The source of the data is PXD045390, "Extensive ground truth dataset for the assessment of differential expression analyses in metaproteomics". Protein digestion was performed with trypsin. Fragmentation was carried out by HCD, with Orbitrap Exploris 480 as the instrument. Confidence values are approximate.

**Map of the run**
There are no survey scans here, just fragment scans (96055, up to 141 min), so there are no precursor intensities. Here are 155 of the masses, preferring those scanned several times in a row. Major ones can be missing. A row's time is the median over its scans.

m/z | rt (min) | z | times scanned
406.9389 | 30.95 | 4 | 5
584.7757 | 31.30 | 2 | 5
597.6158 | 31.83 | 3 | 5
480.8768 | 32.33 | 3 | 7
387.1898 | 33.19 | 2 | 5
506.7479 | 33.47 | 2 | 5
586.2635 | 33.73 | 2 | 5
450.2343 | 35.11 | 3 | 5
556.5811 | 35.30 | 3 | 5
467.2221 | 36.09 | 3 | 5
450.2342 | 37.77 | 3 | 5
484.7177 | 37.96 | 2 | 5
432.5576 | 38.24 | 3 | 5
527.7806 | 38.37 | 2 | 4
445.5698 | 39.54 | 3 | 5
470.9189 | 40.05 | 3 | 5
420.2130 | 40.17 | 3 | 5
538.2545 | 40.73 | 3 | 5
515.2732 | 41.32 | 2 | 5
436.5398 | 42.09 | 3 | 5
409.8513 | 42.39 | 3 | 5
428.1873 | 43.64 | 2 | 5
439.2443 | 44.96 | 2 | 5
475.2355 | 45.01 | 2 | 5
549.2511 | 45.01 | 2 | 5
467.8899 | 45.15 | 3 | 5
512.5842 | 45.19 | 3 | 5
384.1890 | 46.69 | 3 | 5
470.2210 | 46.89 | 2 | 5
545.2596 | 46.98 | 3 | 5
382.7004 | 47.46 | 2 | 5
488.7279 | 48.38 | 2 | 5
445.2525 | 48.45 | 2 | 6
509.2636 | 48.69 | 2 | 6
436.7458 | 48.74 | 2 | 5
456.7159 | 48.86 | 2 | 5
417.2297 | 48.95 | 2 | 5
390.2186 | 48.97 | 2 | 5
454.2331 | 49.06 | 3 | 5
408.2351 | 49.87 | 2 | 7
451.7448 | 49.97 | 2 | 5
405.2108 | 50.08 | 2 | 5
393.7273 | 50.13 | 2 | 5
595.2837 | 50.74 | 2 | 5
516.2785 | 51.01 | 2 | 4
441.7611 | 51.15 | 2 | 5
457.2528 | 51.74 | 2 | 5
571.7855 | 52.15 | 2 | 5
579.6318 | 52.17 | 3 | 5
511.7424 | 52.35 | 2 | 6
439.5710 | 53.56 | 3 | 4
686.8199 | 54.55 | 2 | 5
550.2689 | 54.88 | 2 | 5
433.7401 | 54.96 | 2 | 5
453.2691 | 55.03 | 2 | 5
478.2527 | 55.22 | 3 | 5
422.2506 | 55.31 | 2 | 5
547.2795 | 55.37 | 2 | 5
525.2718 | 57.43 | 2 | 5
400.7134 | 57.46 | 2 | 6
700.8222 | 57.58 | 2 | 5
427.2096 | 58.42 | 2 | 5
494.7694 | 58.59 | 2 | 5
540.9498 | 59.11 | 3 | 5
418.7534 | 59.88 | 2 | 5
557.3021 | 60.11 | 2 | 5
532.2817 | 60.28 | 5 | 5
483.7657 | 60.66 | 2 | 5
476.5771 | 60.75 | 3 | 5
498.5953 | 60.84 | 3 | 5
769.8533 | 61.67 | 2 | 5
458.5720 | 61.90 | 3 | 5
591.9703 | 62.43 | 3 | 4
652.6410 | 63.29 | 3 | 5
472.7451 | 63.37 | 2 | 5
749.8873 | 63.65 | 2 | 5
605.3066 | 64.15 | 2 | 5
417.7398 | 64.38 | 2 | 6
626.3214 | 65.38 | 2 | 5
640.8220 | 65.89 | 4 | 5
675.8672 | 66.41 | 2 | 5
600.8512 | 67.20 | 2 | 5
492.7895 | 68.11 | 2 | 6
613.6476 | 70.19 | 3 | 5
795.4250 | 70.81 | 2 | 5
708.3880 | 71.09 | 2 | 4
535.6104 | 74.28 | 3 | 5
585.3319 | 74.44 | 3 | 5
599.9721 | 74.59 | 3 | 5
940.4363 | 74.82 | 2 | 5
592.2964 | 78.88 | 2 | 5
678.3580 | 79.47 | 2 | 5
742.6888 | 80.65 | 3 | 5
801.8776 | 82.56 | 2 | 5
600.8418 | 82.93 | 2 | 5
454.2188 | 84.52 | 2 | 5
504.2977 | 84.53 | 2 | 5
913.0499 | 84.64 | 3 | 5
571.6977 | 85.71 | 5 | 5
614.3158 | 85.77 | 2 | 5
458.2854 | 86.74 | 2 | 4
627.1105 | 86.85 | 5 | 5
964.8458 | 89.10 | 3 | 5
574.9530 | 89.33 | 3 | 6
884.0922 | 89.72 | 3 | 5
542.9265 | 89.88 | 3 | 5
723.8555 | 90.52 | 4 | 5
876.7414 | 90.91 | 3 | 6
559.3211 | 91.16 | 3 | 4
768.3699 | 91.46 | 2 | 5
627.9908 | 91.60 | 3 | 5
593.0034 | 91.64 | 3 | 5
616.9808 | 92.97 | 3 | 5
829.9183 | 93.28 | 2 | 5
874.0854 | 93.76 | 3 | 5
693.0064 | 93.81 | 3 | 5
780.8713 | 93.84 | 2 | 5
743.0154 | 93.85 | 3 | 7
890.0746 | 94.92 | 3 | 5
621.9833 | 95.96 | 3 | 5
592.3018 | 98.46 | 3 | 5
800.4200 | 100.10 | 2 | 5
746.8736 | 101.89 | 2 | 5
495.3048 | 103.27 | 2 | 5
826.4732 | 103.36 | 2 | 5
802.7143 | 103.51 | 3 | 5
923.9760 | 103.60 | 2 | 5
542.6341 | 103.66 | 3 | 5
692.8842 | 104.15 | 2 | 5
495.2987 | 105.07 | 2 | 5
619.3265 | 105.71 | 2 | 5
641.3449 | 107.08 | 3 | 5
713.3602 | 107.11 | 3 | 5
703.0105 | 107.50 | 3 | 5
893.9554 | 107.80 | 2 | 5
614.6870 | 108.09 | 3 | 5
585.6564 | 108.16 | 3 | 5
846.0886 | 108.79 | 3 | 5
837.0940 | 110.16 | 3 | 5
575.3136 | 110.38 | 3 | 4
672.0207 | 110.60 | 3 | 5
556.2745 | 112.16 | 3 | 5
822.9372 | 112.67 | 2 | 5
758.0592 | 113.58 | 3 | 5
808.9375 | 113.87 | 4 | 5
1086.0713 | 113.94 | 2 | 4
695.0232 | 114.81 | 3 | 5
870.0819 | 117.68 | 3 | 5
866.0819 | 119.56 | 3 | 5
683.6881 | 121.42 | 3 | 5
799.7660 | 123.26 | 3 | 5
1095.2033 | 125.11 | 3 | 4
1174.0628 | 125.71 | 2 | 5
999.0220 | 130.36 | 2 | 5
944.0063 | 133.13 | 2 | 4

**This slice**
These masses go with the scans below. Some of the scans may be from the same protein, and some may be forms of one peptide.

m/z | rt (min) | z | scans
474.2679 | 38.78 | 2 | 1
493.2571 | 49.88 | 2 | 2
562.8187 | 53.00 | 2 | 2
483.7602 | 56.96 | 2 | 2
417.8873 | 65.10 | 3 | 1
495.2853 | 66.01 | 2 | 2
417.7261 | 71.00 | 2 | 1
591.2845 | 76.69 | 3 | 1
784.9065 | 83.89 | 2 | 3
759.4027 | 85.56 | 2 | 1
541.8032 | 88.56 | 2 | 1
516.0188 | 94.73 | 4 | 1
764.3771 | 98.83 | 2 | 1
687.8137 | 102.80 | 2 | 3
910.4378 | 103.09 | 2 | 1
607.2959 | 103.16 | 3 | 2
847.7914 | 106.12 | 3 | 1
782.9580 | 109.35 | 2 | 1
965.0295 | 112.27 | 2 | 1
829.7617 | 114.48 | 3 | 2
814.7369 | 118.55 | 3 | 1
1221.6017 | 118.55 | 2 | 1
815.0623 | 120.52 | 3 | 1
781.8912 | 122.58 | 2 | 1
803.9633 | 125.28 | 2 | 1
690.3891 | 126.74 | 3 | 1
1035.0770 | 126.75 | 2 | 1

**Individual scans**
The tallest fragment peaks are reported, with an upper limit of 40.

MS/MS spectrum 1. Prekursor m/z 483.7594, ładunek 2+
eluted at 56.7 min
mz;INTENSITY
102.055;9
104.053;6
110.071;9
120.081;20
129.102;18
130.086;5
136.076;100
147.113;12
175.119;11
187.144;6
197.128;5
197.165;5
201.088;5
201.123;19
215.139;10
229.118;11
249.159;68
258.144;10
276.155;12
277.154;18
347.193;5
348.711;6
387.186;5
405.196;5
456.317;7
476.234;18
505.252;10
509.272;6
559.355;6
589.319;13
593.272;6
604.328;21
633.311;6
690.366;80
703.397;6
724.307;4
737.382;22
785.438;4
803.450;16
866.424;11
Ranked matches:
1) YLTLAEEK [99%]
Source protein: Aldo-keto reductase (RL1556, Q1MJ09, Rhizobium johnstonii)
Annotation: 102.055 -> imm(E), 129.102 -> y1-H2O, 130.086 -> y1-NH3, 136.076 -> imm(Y), 147.113 -> y1, 187.144 -> int LT-CO, 197.128 -> int LT-H2O, 201.088 -> int AE, 215.139 -> int LT, 249.159 -> a2, 258.144 -> y2-H2O, 276.155 -> y2, 277.154 -> b2, 387.186 -> y3-H2O, 405.196 -> y3, 476.234 -> y4, 589.319 -> y5, 690.366 -> y6, 785.438 -> y7-H2O, 803.450 -> y7

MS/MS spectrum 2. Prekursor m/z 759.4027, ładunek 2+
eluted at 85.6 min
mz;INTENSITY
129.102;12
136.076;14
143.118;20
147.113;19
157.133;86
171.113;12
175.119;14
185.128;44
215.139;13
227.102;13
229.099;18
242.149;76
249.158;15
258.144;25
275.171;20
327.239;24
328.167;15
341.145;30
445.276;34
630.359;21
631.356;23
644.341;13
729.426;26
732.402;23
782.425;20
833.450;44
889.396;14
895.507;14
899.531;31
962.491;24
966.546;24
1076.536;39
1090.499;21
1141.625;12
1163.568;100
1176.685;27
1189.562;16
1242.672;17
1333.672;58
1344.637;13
Ranked matches:
1) AIGLSNETTWGIQK [99%]
Source protein: Aldo-keto reductase (RL1556, Q1MJ09, Rhizobium johnstonii)
Annotation: 129.102 -> y1-H2O, 143.118 -> int IG-CO, 147.113 -> y1, 157.133 -> a2, 171.113 -> int IG, 185.128 -> b2, 242.149 -> b3, 258.144 -> y2-NH3, 275.171 -> y2, 445.276 -> y4, 631.356 -> y5, 732.402 -> y6, 833.450 -> y7, 962.491 -> y8, 1076.536 -> y9, 1163.568 -> y10, 1333.672 -> y12

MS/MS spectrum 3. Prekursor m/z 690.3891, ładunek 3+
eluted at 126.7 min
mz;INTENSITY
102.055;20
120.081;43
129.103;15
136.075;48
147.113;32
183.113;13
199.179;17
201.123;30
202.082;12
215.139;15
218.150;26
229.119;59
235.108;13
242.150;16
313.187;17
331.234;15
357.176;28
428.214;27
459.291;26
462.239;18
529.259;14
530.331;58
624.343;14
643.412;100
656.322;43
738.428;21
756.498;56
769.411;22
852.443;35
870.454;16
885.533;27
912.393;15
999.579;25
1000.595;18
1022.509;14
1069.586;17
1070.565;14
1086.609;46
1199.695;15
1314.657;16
Ranked matches:
1) IDIGAADITLSNEILAQIAK [99%]
Source protein: Aldo-keto reductase (RL1556, Q1MJ09, Rhizobium johnstonii)
Annotation: 102.055 -> imm(E), 129.103 -> y1-H2O, 147.113 -> y1, 201.123 -> a2, 202.082 -> int SN, 215.139 -> int IT, 218.150 -> y2, 229.119 -> b2, 242.150 -> int QI, 313.187 -> int LAQ, 331.234 -> y3, 357.176 -> int NEI, 459.291 -> y4, 530.331 -> y5, 643.412 -> y6, 656.322 -> b7, 756.498 -> y7, 769.411 -> b8, 852.443 -> b9-H2O, 870.454 -> b9, 885.533 -> y8, 999.579 -> y9, 1069.586 -> y10-NH3, 1070.565 -> b11, 1086.609 -> y10, 1199.695 -> y11

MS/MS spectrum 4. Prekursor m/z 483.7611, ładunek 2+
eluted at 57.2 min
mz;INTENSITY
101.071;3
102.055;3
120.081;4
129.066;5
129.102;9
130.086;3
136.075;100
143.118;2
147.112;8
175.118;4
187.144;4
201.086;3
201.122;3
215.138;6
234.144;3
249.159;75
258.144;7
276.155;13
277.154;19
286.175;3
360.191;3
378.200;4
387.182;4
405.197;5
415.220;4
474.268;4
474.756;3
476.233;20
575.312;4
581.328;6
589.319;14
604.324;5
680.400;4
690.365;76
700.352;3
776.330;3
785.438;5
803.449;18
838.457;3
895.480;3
Same precursor as scan 1 and at about the same time. Recurring here: that scan's b2, y1, y2, y3, y4, y5, y6 and y7.
Ranked matches:
1) YLTLAEEK [99%]
Source protein: Aldo-keto reductase (RL1556, Q1MJ09, Rhizobium johnstonii)
Annotation: 102.055 -> imm(E), 129.102 -> y1-H2O, 130.086 -> y1-NH3, 136.075 -> imm(Y), 147.112 -> y1, 187.144 -> int LT-CO, 201.086 -> int AE, 215.138 -> int LT, 249.159 -> a2, 258.144 -> y2-H2O, 276.155 -> y2, 277.154 -> b2, 286.175 -> int TLA, 360.191 -> b3-H2O, 378.200 -> b3, 405.197 -> y3, 415.220 -> int TLAE, 474.756 -> precursor-H2O²⁺, 476.233 -> y4, 589.319 -> y5, 690.365 -> y6, 785.438 -> y7-H2O, 803.449 -> y7

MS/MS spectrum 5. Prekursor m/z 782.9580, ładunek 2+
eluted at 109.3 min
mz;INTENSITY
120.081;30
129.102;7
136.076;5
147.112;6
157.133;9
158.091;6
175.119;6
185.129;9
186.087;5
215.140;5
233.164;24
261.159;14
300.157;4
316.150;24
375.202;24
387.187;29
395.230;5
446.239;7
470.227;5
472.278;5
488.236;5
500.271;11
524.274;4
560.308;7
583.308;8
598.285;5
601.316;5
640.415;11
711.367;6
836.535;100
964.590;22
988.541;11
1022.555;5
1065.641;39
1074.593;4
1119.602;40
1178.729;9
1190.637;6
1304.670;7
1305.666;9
Ranked matches:
1) SDLALTQPVPLAIAR [99%]
Source protein: Carbohydrate ABC transporter permease (A4A59_15110, A0A154IKF0, Rhizobium leguminosarum)
Annotation: 157.133 -> int LA-CO, 158.091 -> y1-NH3, 175.119 -> y1, 185.129 -> int LA, 215.140 -> int LT, 300.157 -> int DLA, 316.150 -> b3, 387.187 -> b4, 472.278 -> a5, 500.271 -> b5, 583.308 -> b6-H2O, 601.316 -> b6, 640.415 -> y6, 711.367 -> b7-H2O, 836.535 -> y8, 964.590 -> y9, 1022.555 -> b10, 1065.641 -> y10, 1178.729 -> y11
Likely also present: FLNAPSVNDIVFTK [z=2] - 147.112 -> y1, 261.159 -> b2, 375.202 -> b3, 395.230 -> y3, 446.239 -> b4, 1119.602 -> y10, 1190.637 -> y11

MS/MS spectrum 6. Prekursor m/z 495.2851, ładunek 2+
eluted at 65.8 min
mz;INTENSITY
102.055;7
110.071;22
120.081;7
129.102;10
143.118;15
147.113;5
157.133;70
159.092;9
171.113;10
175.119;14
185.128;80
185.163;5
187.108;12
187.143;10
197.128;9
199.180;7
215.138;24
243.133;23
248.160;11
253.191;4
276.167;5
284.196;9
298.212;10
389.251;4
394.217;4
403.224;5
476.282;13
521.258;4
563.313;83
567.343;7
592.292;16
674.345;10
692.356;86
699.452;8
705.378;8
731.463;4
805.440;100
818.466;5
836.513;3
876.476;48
Ranked matches:
1) LALESSLTR [99%]
Source protein: Aldo-keto reductase (RL1556, Q1MJ09, Rhizobium johnstonii)
Annotation: 102.055 -> imm(E), 157.133 -> a2, 175.119 -> y1, 185.128 -> b2, 187.143 -> int LT-CO, 197.128 -> int LT-H2O, 215.138 -> int LT, 243.133 -> int LE, 276.167 -> y2, 298.212 -> b3, 389.251 -> y3, 394.217 -> y7-H2O²⁺, 403.224 -> y7²⁺, 476.282 -> y4, 563.313 -> y5, 674.345 -> y6-H2O, 692.356 -> y6, 805.440 -> y7, 876.476 -> y8

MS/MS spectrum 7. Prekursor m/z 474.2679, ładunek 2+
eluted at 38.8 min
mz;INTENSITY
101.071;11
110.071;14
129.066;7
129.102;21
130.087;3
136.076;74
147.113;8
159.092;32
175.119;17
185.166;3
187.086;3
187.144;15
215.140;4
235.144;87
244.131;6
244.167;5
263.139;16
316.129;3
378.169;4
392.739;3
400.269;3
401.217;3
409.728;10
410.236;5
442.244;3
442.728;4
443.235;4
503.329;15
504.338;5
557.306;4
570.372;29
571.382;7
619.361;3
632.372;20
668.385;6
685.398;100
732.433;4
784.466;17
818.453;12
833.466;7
Ranked matches:
1) YVDGIRPK [99%]
Source protein: Aldo-keto reductase (RL1556, Q1MJ09, Rhizobium johnstonii)
Annotation: 129.102 -> y1-H2O, 130.087 -> y1-NH3, 136.076 -> imm(Y), 147.113 -> y1, 235.144 -> a2, 244.167 -> y2, 263.139 -> b2, 378.169 -> b3, 392.739 -> y7²⁺, 400.269 -> y3, 401.217 -> b7²⁺, 442.244 -> int DGIR, 570.372 -> y5, 668.385 -> y6-NH3, 685.398 -> y6, 784.466 -> y7

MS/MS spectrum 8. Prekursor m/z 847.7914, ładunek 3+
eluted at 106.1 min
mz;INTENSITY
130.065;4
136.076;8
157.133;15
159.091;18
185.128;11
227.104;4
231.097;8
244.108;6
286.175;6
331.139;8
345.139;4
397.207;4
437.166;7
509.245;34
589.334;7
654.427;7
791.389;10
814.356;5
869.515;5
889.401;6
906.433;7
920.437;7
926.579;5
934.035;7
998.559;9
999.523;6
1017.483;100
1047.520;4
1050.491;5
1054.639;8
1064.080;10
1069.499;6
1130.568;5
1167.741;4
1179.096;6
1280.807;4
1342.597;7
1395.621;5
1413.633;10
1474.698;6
Ranked matches:
1) ALTEMEEDQTLLIQSGKPIGLVR [99%]
Source protein: Urocanate hydratase (hutU, Q1MME7, Rhizobium johnstonii)
Annotation: 157.133 -> a2, 185.128 -> b2, 286.175 -> b3, 345.139 -> int DQT, 397.207 -> b4-H2O, 654.427 -> y6, 869.515 -> y16²⁺, 926.579 -> y9, 934.035 -> y17²⁺, 998.559 -> y18²⁺, 1054.639 -> y10, 1064.080 -> y19²⁺, 1280.807 -> y12
Likely also present: WGSLYDALYGTDAIPESDGAEKGK [z=3] - 244.108 -> b2, 331.139 -> b3, 589.334 -> y6, 791.389 -> y8, 906.433 -> b8, 920.437 -> y9, 1017.483 -> y10, 1069.499 -> b9, 1130.568 -> y11, 1342.597 -> b12, 1413.633 -> b13, 1474.698 -> y15

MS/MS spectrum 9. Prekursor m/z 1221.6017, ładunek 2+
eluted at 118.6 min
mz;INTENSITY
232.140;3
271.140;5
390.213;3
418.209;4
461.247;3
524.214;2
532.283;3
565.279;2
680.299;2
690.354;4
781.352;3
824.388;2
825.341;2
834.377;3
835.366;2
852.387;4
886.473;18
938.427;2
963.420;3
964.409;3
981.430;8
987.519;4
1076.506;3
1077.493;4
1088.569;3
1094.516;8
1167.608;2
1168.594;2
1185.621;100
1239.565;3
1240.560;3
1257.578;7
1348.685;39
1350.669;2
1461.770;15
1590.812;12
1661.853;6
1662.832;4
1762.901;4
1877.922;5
Ranked matches:
1) GVNFFDTAELYPTTPVSAATQGR [99%]
Source protein: Aldo-keto reductase (RL1556, Q1MJ09, Rhizobium johnstonii)
Annotation: 232.140 -> y2, 271.140 -> b3, 390.213 -> a4, 418.209 -> b4, 461.247 -> y4, 524.214 -> int NFFD, 532.283 -> y5, 565.279 -> b5, 680.299 -> b6, 690.354 -> y7, 781.352 -> b7, 824.388 -> a8, 834.377 -> b8-H2O, 835.366 -> b8-NH3, 852.387 -> b8, 886.473 -> y9, 963.420 -> b9-H2O, 964.409 -> b9-NH3, 981.430 -> b9, 987.519 -> y10, 1076.506 -> b10-H2O, 1077.493 -> b10-NH3, 1088.569 -> y11, 1094.516 -> b10, 1167.608 -> y12-H2O, 1168.594 -> y12-NH3, 1185.621 -> y12, 1239.565 -> b11-H2O, 1240.560 -> b11-NH3, 1257.578 -> b11, 1348.685 -> y13, 1461.770 -> y14, 1590.812 -> y15, 1661.853 -> y16, 1762.901 -> y17, 1877.922 -> y18

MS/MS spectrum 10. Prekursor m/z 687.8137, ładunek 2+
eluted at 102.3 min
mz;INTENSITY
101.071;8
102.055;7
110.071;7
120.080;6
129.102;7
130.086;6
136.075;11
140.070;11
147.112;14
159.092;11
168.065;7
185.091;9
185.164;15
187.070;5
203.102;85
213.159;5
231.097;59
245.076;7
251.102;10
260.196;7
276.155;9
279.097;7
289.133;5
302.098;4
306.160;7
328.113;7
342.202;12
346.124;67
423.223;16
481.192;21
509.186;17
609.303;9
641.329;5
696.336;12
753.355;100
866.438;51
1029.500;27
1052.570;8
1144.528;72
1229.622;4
Ranked matches:
1) TEDYIGSWFEK [99%]
Source protein: Aldo-keto reductase (RL1556, Q1MJ09, Rhizobium johnstonii)
Annotation: 102.055 -> imm(E), 120.080 -> imm(F), 129.102 -> y1-H2O, 130.086 -> y1-NH3, 136.075 -> imm(Y), 147.112 -> y1, 159.092 -> imm(W), 203.102 -> a2, 231.097 -> b2, 245.076 -> int ED, 251.102 -> int DY-CO, 276.155 -> y2, 279.097 -> int DY, 328.113 -> b3-H2O, 346.124 -> b3, 423.223 -> y3, 481.192 -> a4, 509.186 -> b4, 609.303 -> y4, 696.336 -> y5, 753.355 -> y6, 866.438 -> y7, 1029.500 -> y8, 1144.528 -> y9

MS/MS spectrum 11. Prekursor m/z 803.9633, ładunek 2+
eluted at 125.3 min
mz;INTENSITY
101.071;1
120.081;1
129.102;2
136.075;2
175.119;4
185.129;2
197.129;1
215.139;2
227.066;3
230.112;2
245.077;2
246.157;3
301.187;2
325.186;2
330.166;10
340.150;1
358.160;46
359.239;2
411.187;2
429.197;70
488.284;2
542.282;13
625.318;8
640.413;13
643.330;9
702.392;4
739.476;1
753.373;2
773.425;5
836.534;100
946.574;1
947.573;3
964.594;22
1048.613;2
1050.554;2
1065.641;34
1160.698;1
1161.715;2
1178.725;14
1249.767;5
Relative to scan 5, this peptide measures about 42.01 Da heavier. The peaks in common include scan 5's y1, y6, y8, y9, y10 and y11. Moved by the same mass: scan 5's b3 to 358.160, b4 to 429.197, b5 to 542.282, b6 to 643.330.
Ranked matches:
1) [+42.0106]-SDLALTQPVPLAIAR [99%]
Source protein: Carbohydrate ABC transporter permease (A4A59_15110, A0A154IKF0, Rhizobium leguminosarum)
Annotation: 101.071 -> imm(Q), 175.119 -> y1, 185.129 -> int LA, 197.129 -> int PV, 215.139 -> int LT, 227.066 -> b2-H2O, 230.112 -> int TQ, 245.077 -> b2, 246.157 -> y2, 325.186 -> int QPV, 330.166 -> a3, 340.150 -> b3-H2O, 358.160 -> b3, 359.239 -> y3, 411.187 -> b4-H2O, 429.197 -> b4, 542.282 -> b5, 625.318 -> b6-H2O, 640.413 -> y6, 643.330 -> b6, 739.476 -> y7, 753.373 -> b7-H2O, 836.534 -> y8, 947.573 -> y9-NH3, 964.594 -> y9, 1048.613 -> y10-NH3, 1065.641 -> y10, 1178.725 -> y11, 1249.767 -> y12

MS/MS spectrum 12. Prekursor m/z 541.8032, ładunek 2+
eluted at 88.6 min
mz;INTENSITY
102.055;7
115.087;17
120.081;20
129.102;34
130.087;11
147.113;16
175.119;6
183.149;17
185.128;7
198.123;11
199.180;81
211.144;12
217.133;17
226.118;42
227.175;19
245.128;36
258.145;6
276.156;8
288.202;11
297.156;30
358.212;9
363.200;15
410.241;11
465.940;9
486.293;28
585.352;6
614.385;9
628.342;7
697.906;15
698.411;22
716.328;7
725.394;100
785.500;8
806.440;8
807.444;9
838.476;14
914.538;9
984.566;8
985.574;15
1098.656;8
Ranked matches:
1) FPIPGGPELR [99%]
Source protein: Urocanate hydratase (hutU, Q1MME7, Rhizobium johnstonii)
Annotation: 102.055 -> imm(E), 120.081 -> imm(F), 175.119 -> y1, 217.133 -> a2, 245.128 -> b2, 288.202 -> y2, 358.212 -> b3, 363.200 -> y7²⁺, 628.342 -> y6, 725.394 -> y7, 838.476 -> y8

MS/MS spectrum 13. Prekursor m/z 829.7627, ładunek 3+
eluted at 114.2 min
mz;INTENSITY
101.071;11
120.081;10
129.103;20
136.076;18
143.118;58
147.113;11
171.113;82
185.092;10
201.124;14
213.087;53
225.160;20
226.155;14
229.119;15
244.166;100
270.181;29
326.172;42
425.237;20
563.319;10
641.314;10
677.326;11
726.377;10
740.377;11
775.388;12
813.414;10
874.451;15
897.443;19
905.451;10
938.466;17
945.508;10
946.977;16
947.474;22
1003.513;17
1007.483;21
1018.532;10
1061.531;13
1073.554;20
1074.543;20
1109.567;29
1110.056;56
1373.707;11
Ranked matches:
1) GIVPDIVTDQTSAHDLVYGYVPK [90%]
Source protein: Urocanate hydratase (hutU, Q1MME7, Rhizobium johnstonii)
Annotation: 101.071 -> imm(Q), 129.103 -> y1-H2O, 136.076 -> imm(Y), 143.118 -> a2, 147.113 -> y1, 171.113 -> b2, 185.092 -> int PD-CO, 201.124 -> int VT, 213.087 -> int PD, 226.155 -> y2-H2O, 229.119 -> int DI, 244.166 -> y2, 270.181 -> b3, 326.172 -> int PDI, 425.237 -> int IVPD, 563.319 -> y5, 641.314 -> int PDIVTD, 726.377 -> y6, 775.388 -> b15²⁺, 897.443 -> y16²⁺, 938.466 -> y17-NH3²⁺, 946.977 -> y17²⁺, 947.474 -> y17²⁺+i, 1003.513 -> y18²⁺, 1109.567 -> y20²⁺

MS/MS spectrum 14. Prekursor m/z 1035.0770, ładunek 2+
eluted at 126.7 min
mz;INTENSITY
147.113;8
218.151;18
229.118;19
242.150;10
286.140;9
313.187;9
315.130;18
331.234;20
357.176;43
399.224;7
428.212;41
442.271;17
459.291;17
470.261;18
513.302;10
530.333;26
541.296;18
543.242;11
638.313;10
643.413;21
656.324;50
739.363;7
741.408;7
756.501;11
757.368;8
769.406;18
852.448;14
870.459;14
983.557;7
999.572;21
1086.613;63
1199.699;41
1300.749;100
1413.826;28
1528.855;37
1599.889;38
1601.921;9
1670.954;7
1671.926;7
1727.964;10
Same neutral mass as scan 3, in a different charge state and at about the same time. The peaks in common include scan 3's y3, y4, y5, y6, y7, y9, y10 and y11.
Ranked matches:
1) IDIGAADITLSNEILAQIAK [99%]
Source protein: Aldo-keto reductase (RL1556, Q1MJ09, Rhizobium johnstonii)
Annotation: 147.113 -> y1, 218.151 -> y2, 229.118 -> b2, 242.150 -> int QI, 286.140 -> int DIG, 313.187 -> int LAQ, 315.130 -> int GAAD, 331.234 -> y3, 357.176 -> int NEI, 399.224 -> b4, 442.271 -> y4-NH3, 459.291 -> y4, 470.261 -> b5, 513.302 -> y5-NH3, 530.333 -> y5, 541.296 -> b6, 638.313 -> b7-H2O, 643.413 -> y6, 656.324 -> b7, 741.408 -> a8, 756.501 -> y7, 769.406 -> b8, 852.448 -> b9-H2O, 870.459 -> b9, 999.572 -> y9, 1086.613 -> y10, 1199.699 -> y11, 1300.749 -> y12, 1413.826 -> y13, 1528.855 -> y14, 1599.889 -> y15, 1670.954 -> y16, 1727.964 -> y17

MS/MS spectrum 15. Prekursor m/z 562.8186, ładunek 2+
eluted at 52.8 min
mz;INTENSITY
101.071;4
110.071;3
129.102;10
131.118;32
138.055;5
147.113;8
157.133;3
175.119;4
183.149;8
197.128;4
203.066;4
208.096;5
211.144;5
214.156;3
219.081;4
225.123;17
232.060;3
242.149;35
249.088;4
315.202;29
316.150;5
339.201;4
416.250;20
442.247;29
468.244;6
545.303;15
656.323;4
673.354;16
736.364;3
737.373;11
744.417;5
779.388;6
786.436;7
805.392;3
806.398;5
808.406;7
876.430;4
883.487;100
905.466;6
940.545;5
Ranked matches:
1) LQPLQEPATK [99%]
Source protein: Aldo-keto reductase (RL1556, Q1MJ09, Rhizobium johnstonii)
Annotation: 101.071 -> imm(Q), 129.102 -> y1-H2O, 147.113 -> y1, 183.149 -> int PL-CO, 211.144 -> int PL, 214.156 -> a2, 225.123 -> b2-NH3, 242.149 -> b2, 339.201 -> b3, 416.250 -> y4, 442.247 -> y8²⁺, 468.244 -> int PLQE, 656.323 -> y6-NH3, 673.354 -> y6, 786.436 -> y7, 883.487 -> y8

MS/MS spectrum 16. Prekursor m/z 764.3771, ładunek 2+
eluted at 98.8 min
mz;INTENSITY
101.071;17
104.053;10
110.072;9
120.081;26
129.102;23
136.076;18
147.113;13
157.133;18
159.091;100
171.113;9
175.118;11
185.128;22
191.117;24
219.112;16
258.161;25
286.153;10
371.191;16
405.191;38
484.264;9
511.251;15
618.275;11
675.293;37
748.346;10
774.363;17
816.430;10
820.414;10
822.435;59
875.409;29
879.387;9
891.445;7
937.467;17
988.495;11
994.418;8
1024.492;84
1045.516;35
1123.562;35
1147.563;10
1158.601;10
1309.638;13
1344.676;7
Ranked matches:
1) AFWVSDPTLSNYK [99%]
Source protein: Carbohydrate ABC transporter permease (A4A59_15110, A0A154IKF0, Rhizobium leguminosarum)
Annotation: 120.081 -> imm(F), 129.102 -> y1-H2O, 136.076 -> imm(Y), 147.113 -> y1, 159.091 -> imm(W), 191.117 -> a2, 219.112 -> b2, 258.161 -> int WV-CO, 286.153 -> int WV, 405.191 -> b3, 511.251 -> y4, 822.435 -> y7, 937.467 -> y8, 1024.492 -> y9, 1123.562 -> y10, 1309.638 -> y11
Likely also present: ALADLGLTVGPSDDGK [z=2] - 185.128 -> b2, 371.191 -> b4, 618.275 -> y6, 675.293 -> y7, 774.363 -> y8, 875.409 -> y9, 988.495 -> y10, 1045.516 -> y11, 1158.601 -> y12

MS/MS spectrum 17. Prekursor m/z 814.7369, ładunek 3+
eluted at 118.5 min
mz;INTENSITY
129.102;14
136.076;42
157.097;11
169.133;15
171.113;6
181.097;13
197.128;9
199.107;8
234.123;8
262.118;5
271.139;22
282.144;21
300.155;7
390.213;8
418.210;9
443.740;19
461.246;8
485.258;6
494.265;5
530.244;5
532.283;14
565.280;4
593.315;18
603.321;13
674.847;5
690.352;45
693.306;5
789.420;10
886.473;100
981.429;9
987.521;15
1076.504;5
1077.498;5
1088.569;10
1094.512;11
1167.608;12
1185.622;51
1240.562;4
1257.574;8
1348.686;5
The same neutral mass as scan 9, at another charge and at about the same time. Recurring here: that scan's y4, y5, y7, y9, y10, y11, y12 and y13.
Ranked matches:
1) GVNFFDTAELYPTTPVSAATQGR [99%]
Source protein: Aldo-keto reductase (RL1556, Q1MJ09, Rhizobium johnstonii)
Annotation: 129.102 -> a2, 136.076 -> imm(Y), 157.097 -> b2, 169.133 -> int PV-CO, 171.113 -> int PT-CO, 181.097 -> int PT-H2O, 197.128 -> int PV, 199.107 -> int PT, 234.123 -> int NF-CO, 262.118 -> int NF, 271.139 -> b3, 282.144 -> int PTT-H2O, 300.155 -> int PTT, 390.213 -> a4, 418.210 -> b4, 443.740 -> y9²⁺, 461.246 -> y4, 485.258 -> y10-H2O²⁺, 494.265 -> y10²⁺, 532.283 -> y5, 565.280 -> b5, 593.315 -> y12²⁺, 603.321 -> y6, 674.847 -> y13²⁺, 690.352 -> y7, 789.420 -> y8, 886.473 -> y9, 981.429 -> b9, 987.521 -> y10, 1076.504 -> b10-H2O, 1077.498 -> b10-NH3, 1088.569 -> y11, 1094.512 -> b10, 1167.608 -> y12-H2O, 1185.622 -> y12, 1240.562 -> b11-NH3, 1257.574 -> b11, 1348.686 -> y13

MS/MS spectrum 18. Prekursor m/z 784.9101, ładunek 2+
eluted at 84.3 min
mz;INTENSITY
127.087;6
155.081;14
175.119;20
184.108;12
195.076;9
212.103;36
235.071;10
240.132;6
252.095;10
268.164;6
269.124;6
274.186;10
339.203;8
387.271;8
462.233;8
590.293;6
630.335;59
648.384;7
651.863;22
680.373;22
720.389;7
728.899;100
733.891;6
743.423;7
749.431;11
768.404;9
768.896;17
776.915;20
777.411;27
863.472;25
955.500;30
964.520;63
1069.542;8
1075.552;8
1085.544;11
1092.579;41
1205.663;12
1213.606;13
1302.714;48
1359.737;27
Ranked matches:
1) VASVQNEYNLLYR [55%]
Source protein: Aldo-keto reductase (RL1556, Q1MJ09, Rhizobium johnstonii), if the peptide is right
Annotation: 175.119 -> y1, 240.132 -> b3-H2O, 339.203 -> b4-H2O, 1213.606 -> b11-H2O
Likely also present: IDGSENPDIPPFGGR [z=2] - 630.335 -> y6, 743.423 -> y7, 955.500 -> y9, 1069.542 -> y10

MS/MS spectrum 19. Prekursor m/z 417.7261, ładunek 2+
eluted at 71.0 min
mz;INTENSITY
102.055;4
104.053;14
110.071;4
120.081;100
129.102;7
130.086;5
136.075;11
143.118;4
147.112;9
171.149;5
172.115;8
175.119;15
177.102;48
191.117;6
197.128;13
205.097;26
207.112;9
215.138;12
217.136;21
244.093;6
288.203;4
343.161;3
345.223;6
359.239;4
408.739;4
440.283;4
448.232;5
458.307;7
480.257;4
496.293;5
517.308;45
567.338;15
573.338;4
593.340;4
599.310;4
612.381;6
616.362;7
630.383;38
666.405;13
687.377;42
Ranked matches:
1) FGGDLLGR [99%]
Source protein: Urocanate hydratase (hutU, Q1MME7, Rhizobium johnstonii)
Annotation: 120.081 -> imm(F), 175.119 -> y1, 177.102 -> a2, 205.097 -> b2, 343.161 -> int GGDL, 345.223 -> y3, 458.307 -> y4, 573.338 -> y5, 687.377 -> y7

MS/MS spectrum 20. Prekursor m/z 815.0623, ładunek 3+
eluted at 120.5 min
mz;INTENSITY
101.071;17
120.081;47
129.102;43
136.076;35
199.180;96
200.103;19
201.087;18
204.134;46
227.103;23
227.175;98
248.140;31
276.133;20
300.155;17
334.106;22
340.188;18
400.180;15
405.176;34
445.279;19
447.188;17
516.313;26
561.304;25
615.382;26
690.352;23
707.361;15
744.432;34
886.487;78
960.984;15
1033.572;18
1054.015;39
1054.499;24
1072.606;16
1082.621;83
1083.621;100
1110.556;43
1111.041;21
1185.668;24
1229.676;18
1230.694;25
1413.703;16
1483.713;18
Ranked matches:
1) GVN[+0.9840]FFDTAELYPTTPVSAATQGR [30%]
Source protein: Aldo-keto reductase (RL1556, Q1MJ09, Rhizobium johnstonii), if the peptide is right
Annotation: 101.071 -> imm(Q), 120.081 -> imm(F), 129.102 -> a2, 136.076 -> imm(Y), 690.352 -> y7, 886.487 -> y9

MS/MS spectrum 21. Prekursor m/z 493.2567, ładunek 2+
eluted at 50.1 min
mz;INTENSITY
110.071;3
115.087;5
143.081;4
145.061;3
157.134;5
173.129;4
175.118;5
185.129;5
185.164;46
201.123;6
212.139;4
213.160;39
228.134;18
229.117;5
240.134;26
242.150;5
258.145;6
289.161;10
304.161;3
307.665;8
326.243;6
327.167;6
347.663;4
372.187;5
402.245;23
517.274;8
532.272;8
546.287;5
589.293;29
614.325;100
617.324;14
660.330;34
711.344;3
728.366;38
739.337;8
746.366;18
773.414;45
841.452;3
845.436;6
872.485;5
Ranked matches:
1) GSINPDIGGR [99%]
Source protein: Aldo-keto reductase (RL1556, Q1MJ09, Rhizobium johnstonii)
Annotation: 145.061 -> b2, 173.129 -> int SI-CO, 175.118 -> y1, 201.123 -> int SI, 228.134 -> int IN, 229.117 -> int DI, 240.134 -> b3-H2O, 258.145 -> b3, 289.161 -> y3, 307.665 -> y6²⁺, 372.187 -> b4, 402.245 -> y4, 517.274 -> y5, 614.325 -> y6, 711.344 -> y7-NH3, 728.366 -> y7, 841.452 -> y8
Likely also present: IVIAGPSGSGK [z=2] - 213.160 -> b2, 326.243 -> b3, 532.272 -> y6, 589.293 -> y7, 660.330 -> y8, 773.414 -> y9, 872.485 -> y10

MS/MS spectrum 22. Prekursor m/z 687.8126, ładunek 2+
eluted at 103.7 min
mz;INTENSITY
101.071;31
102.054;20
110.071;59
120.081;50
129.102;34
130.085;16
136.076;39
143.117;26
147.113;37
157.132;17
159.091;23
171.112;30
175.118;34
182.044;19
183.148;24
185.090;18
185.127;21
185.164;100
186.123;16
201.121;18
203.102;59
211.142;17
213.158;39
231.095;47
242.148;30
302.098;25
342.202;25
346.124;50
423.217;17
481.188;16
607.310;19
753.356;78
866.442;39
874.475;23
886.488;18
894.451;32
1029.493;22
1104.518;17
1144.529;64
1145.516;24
Same precursor as scan 10. The peaks in common include that scan's b2, b3, y1, y3, y6, y7, y8 and y9.
Ranked matches:
1) TEDYIGSWFEK [99%]
Source protein: Aldo-keto reductase (RL1556, Q1MJ09, Rhizobium johnstonii)
Annotation: 102.054 -> imm(E), 120.081 -> imm(F), 129.102 -> y1-H2O, 130.085 -> y1-NH3, 136.076 -> imm(Y), 143.117 -> int IG-CO, 147.113 -> y1, 159.091 -> imm(W), 171.112 -> int IG, 203.102 -> a2, 231.095 -> b2, 346.124 -> b3, 423.217 -> y3, 753.356 -> y6, 866.442 -> y7, 1029.493 -> y8, 1144.529 -> y9

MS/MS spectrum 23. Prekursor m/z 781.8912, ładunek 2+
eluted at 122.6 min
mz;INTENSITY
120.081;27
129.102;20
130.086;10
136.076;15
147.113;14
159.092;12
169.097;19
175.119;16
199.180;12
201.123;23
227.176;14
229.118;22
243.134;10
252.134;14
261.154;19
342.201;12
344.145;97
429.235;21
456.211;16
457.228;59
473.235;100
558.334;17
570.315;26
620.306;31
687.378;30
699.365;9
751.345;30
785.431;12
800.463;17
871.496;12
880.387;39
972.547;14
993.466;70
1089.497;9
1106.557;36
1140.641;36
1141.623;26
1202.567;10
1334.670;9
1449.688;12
Ranked matches:
1) IDDLLLEMFPDNK [99%]
Source protein: Urocanate hydratase (hutU, Q1MME7, Rhizobium johnstonii)
Annotation: 120.081 -> imm(F), 129.102 -> y1-H2O, 130.086 -> y1-NH3, 147.113 -> y1, 199.180 -> int LL-CO, 201.123 -> a2, 227.176 -> int LL, 229.118 -> b2, 243.134 -> int LE, 261.154 -> y2, 342.201 -> int DLL, 344.145 -> b3, 429.235 -> a4, 456.211 -> y4-NH3, 457.228 -> b4, 473.235 -> y4, 570.315 -> b5, 620.306 -> y5, 751.345 -> y6, 880.387 -> y7, 993.466 -> y8, 1106.557 -> y9, 1334.670 -> y11, 1449.688 -> y12

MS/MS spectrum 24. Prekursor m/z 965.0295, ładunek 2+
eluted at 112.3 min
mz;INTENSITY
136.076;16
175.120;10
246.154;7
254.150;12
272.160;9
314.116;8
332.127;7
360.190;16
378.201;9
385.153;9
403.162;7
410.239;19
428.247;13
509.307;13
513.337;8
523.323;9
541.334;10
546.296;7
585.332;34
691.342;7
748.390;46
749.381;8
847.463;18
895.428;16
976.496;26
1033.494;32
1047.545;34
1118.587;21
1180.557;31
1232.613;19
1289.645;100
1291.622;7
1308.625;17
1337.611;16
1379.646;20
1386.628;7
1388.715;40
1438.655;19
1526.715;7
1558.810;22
Ranked matches:
1) ALSVGLVGNAAEVYPEIAR [99%]
Source protein: Urocanate hydratase (hutU, Q1MME7, Rhizobium johnstonii)
Annotation: 136.076 -> imm(Y), 175.120 -> y1, 246.154 -> y2, 254.150 -> b3-H2O, 272.160 -> b3, 360.190 -> int VYP, 410.239 -> b5-H2O, 428.247 -> b5, 513.337 -> a6, 523.323 -> b6-H2O, 541.334 -> b6, 585.332 -> y5, 748.390 -> y6, 847.463 -> y7, 976.496 -> y8, 1047.545 -> y9, 1118.587 -> y10, 1232.613 -> y11, 1289.645 -> y12, 1388.715 -> y13, 1558.810 -> y15
Likely also present: LTYLTGGDNVFGPDFGGAK [z=2] - 378.201 -> b3, 691.342 -> y7, 895.428 -> y9, 1337.611 -> y14, 1438.655 -> y15

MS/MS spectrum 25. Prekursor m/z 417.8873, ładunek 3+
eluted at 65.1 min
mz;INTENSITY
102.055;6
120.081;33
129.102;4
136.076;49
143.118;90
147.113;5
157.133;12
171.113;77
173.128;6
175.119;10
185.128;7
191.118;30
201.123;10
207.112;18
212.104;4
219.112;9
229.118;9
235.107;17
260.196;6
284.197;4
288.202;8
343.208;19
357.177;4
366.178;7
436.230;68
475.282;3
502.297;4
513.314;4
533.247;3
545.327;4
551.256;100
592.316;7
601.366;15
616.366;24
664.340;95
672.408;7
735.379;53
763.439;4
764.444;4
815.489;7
Ranked matches: not identified

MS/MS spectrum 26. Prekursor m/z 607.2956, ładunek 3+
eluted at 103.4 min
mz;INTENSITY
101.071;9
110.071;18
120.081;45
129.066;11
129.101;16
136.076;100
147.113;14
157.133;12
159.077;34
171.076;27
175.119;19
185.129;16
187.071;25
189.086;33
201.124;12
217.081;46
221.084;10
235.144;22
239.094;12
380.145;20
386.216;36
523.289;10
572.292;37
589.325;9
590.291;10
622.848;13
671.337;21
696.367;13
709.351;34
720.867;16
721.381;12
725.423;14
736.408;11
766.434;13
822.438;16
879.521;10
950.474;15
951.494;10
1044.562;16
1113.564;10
Ranked matches:
1) TDYVDLYQIHWPNR [99%]
Source protein: Aldo-keto reductase (RL1556, Q1MJ09, Rhizobium johnstonii)
Annotation: 101.071 -> imm(Q), 110.071 -> imm(H), 136.076 -> imm(Y), 175.119 -> y1, 189.086 -> a2, 217.081 -> b2, 380.145 -> b3, 386.216 -> y3, 572.292 -> y4, 671.337 -> y10²⁺, 709.351 -> y5, 720.867 -> y11²⁺, 822.438 -> y6, 1113.564 -> y8

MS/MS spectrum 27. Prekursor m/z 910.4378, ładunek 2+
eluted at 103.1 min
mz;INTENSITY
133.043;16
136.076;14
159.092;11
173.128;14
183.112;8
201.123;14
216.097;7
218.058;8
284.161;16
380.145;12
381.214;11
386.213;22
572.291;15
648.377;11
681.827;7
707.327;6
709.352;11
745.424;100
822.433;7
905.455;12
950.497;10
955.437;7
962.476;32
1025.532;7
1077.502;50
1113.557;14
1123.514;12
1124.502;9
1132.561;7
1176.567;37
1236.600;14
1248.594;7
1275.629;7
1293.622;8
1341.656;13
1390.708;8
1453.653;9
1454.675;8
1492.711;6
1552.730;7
Same neutral mass as scan 26, in a different charge state and at about the same time. Shared peaks include scan 26's b3, y3, y4, y5, y6 and y8.
Ranked matches:
1) TDYVDLYQIHWPNR [99%]
Source protein: Aldo-keto reductase (RL1556, Q1MJ09, Rhizobium johnstonii)
Annotation: 136.076 -> imm(Y), 159.092 -> imm(W), 380.145 -> b3, 386.213 -> y3, 572.291 -> y4, 707.327 -> b6, 709.352 -> y5, 822.433 -> y6, 950.497 -> y7, 1113.557 -> y8, 1248.594 -> b10, 1341.656 -> y10
Likely also present: VTTWGESHGPALGC[+57.0215]VVDGC[+57.0215]PPGLSFK [z=3] - 201.123 -> b2, 381.214 -> y3, 745.424 -> y7, 905.455 -> y8, 962.476 -> y9, 1077.502 -> y10, 1123.514 -> b11, 1176.567 -> y11, 1236.600 -> b12, 1293.622 -> b13, 1453.653 -> b14

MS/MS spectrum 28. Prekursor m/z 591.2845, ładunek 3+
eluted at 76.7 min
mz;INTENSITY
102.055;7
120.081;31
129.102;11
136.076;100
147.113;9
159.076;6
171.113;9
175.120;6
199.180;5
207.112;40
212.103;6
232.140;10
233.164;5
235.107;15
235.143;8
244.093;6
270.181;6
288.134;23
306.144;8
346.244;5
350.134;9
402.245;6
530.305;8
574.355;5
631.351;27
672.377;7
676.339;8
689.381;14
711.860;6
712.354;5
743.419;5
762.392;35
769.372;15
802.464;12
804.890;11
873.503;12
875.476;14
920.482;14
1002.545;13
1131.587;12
Ranked matches:
1) YADAGYEEALDEVAKK [99%]
Source protein: Urocanate hydratase (hutU, Q1MME7, Rhizobium johnstonii)
Annotation: 102.055 -> imm(E), 129.102 -> y1-H2O, 136.076 -> imm(Y), 147.113 -> y1, 171.113 -> int VA, 207.112 -> a2, 235.107 -> b2, 244.093 -> int DAG, 346.244 -> y3, 350.134 -> b3, 574.355 -> y5, 676.339 -> y12²⁺, 689.381 -> y6, 711.860 -> y13²⁺, 769.372 -> y14²⁺, 802.464 -> y7, 804.890 -> y15²⁺, 873.503 -> y8, 1002.545 -> y9, 1131.587 -> y10
Likely also present: GTFLMTQAVGR [z=2] - 159.076 -> b2, 175.120 -> y1, 232.140 -> y2, 306.144 -> b3, 402.245 -> y4, 530.305 -> y5, 631.351 -> y6, 762.392 -> y7, 875.476 -> y8

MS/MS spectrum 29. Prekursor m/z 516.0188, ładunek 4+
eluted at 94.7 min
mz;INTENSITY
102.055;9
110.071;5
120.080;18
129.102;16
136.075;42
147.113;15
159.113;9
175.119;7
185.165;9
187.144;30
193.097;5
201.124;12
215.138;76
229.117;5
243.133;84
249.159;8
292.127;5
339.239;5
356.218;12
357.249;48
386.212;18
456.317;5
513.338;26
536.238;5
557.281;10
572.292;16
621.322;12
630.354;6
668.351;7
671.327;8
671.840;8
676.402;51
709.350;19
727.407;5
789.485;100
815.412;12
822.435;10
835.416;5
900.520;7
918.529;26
Compared with scan 26, this peptide measures about 241.18 Da heavier. Recurring here: scan 26's y1, y3, y4, y5 and y6. Moved by the same mass: scan 26's b3 to 621.322 (b5 here).
Ranked matches:
1) LKTDYVDLYQIHWPNR [99%]
Source protein: Aldo-keto reductase (RL1556, Q1MJ09, Rhizobium johnstonii)
Annotation: 110.071 -> imm(H), 136.075 -> imm(Y), 175.119 -> y1, 386.212 -> y3, 557.281 -> y8²⁺, 572.292 -> y4, 621.322 -> b5, 709.350 -> y5, 822.435 -> y6, 835.416 -> b7
Likely also present: LELYGVPLK [z=2] - 147.113 -> y1, 243.133 -> b2, 356.218 -> b3, 357.249 -> y3, 456.317 -> y4, 513.338 -> y5, 676.402 -> y6, 789.485 -> y7, 918.529 -> y8

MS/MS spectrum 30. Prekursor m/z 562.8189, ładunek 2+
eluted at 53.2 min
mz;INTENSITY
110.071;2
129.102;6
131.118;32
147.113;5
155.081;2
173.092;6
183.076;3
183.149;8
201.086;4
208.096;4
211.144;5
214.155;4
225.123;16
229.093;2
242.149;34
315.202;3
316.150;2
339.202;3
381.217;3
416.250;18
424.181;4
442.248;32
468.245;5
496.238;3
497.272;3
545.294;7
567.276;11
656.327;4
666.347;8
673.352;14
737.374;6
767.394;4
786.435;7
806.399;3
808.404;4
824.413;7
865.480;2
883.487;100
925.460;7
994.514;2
Same precursor as scan 15 and at about the same time. Recurring here: scan 15's b2, b3, y1, y4, y6, y7, y8 and y8²⁺.
Ranked matches:
1) LQPLQEPATK [99%]
Source protein: Aldo-keto reductase (RL1556, Q1MJ09, Rhizobium johnstonii)
Annotation: 129.102 -> y1-H2O, 147.113 -> y1, 155.081 -> int AT-H2O, 173.092 -> int AT, 183.149 -> int PL-CO, 211.144 -> int PL, 214.155 -> a2, 225.123 -> b2-NH3, 242.149 -> b2, 339.202 -> b3, 416.250 -> y4, 442.248 -> y8²⁺, 468.245 -> int PLQE, 497.272 -> y9-H2O²⁺, 545.294 -> y5, 656.327 -> y6-NH3, 673.352 -> y6, 786.435 -> y7, 865.480 -> y8-H2O, 883.487 -> y8, 994.514 -> y9-NH3
Likely also present: EATGTVADFSK [z=2] - 201.086 -> b2, 496.238 -> y4, 567.276 -> y5, 666.347 -> y6, 767.394 -> y7, 824.413 -> y8, 925.460 -> y9

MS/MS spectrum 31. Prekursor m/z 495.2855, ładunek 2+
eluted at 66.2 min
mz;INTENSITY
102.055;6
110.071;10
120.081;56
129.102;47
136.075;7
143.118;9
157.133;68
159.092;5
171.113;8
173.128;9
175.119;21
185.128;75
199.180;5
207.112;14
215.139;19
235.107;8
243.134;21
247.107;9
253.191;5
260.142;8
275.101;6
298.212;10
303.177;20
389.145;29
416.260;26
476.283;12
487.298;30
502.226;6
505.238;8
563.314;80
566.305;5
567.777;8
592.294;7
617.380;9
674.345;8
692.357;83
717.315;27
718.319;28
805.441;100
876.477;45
Same precursor as scan 6 and at about the same time. The peaks in common include that scan's b2, b3, y1, y4, y5, y6, y7 and y8.
Ranked matches:
1) LALESSLTR [99%]
Source protein: Aldo-keto reductase (RL1556, Q1MJ09, Rhizobium johnstonii)
Annotation: 102.055 -> imm(E), 157.133 -> a2, 175.119 -> y1, 185.128 -> b2, 215.139 -> int LT, 243.134 -> int LE, 298.212 -> b3, 476.283 -> y4, 563.314 -> y5, 674.345 -> y6-H2O, 692.357 -> y6, 805.441 -> y7, 876.477 -> y8

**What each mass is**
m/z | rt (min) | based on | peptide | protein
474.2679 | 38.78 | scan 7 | YVDGIRPK | Aldo-keto reductase (Q1MJ09)
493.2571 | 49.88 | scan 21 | GSINPDIGGR | Aldo-keto reductase (Q1MJ09)
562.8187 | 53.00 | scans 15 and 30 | LQPLQEPATK | Aldo-keto reductase (Q1MJ09)
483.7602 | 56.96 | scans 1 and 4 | YLTLAEEK | Aldo-keto reductase (Q1MJ09)
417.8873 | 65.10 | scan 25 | no label | -
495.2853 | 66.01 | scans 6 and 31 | LALESSLTR | Aldo-keto reductase (Q1MJ09)
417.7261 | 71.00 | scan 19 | FGGDLLGR | hutU
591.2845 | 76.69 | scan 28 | YADAGYEEALDEVAKK | hutU
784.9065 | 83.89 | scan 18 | VASVQNEYNLLYR (uncertain) | Aldo-keto reductase (Q1MJ09), if the peptide is right
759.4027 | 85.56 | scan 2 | AIGLSNETTWGIQK | Aldo-keto reductase (Q1MJ09)
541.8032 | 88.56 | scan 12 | FPIPGGPELR | hutU
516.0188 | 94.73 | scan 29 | LKTDYVDLYQIHWPNR | Aldo-keto reductase (Q1MJ09)
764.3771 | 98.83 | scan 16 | AFWVSDPTLSNYK | Carbohydrate ABC transporter permease (A0A154IKF0)
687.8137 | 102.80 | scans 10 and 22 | TEDYIGSWFEK | Aldo-keto reductase (Q1MJ09)
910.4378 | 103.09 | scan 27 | TDYVDLYQIHWPNR | Aldo-keto reductase (Q1MJ09)
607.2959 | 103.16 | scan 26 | TDYVDLYQIHWPNR | Aldo-keto reductase (Q1MJ09)
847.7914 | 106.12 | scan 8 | ALTEMEEDQTLLIQSGKPIGLVR | hutU
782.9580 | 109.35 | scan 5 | SDLALTQPVPLAIAR | Carbohydrate ABC transporter permease (A0A154IKF0)
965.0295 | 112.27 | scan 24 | ALSVGLVGNAAEVYPEIAR | hutU
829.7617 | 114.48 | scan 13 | GIVPDIVTDQTSAHDLVYGYVPK | hutU
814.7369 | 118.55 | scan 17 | GVNFFDTAELYPTTPVSAATQGR | Aldo-keto reductase (Q1MJ09)
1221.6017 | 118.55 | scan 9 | GVNFFDTAELYPTTPVSAATQGR | Aldo-keto reductase (Q1MJ09)
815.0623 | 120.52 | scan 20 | GVN[+0.9840]FFDTAELYPTTPVSAATQGR (only a guess) | Aldo-keto reductase (Q1MJ09), if the peptide is right
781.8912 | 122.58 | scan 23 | IDDLLLEMFPDNK | hutU
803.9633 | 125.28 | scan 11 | [+42.0106]-SDLALTQPVPLAIAR | Carbohydrate ABC transporter permease (A0A154IKF0)
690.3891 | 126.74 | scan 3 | IDIGAADITLSNEILAQIAK | Aldo-keto reductase (Q1MJ09)
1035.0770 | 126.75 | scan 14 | IDIGAADITLSNEILAQIAK | Aldo-keto reductase (Q1MJ09)

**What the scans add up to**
- Scans 1, 2, 3, 4, 6, 7, 9, 10, 14, 15, 17, 21, 22, 26, 27, 29, 30 and 31: 11 peptides of Aldo-keto reductase (RL1556, Q1MJ09, Rhizobium johnstonii). These scans cover residues 43-76, 110-134, 177-198, 247-254, 258-277 and 319-338 of its 347 residues. Scans 18 and 20 may belong here too.
- Scans 5, 11 and 16: 2 peptides of Carbohydrate ABC transporter permease (A4A59_15110, A0A154IKF0, Rhizobium leguminosarum). These scans cover residues 2-16 and 66-78 of its 297 residues.
- Scans 8, 12, 13, 19, 23, 24 and 28: 7 peptides of Urocanate hydratase (hutU, Q1MME7, Rhizobium johnstonii). These scans cover residues 11-20, 68-90, 158-165, 232-250, 252-274, 373-385 and 530-545 of its 553 residues.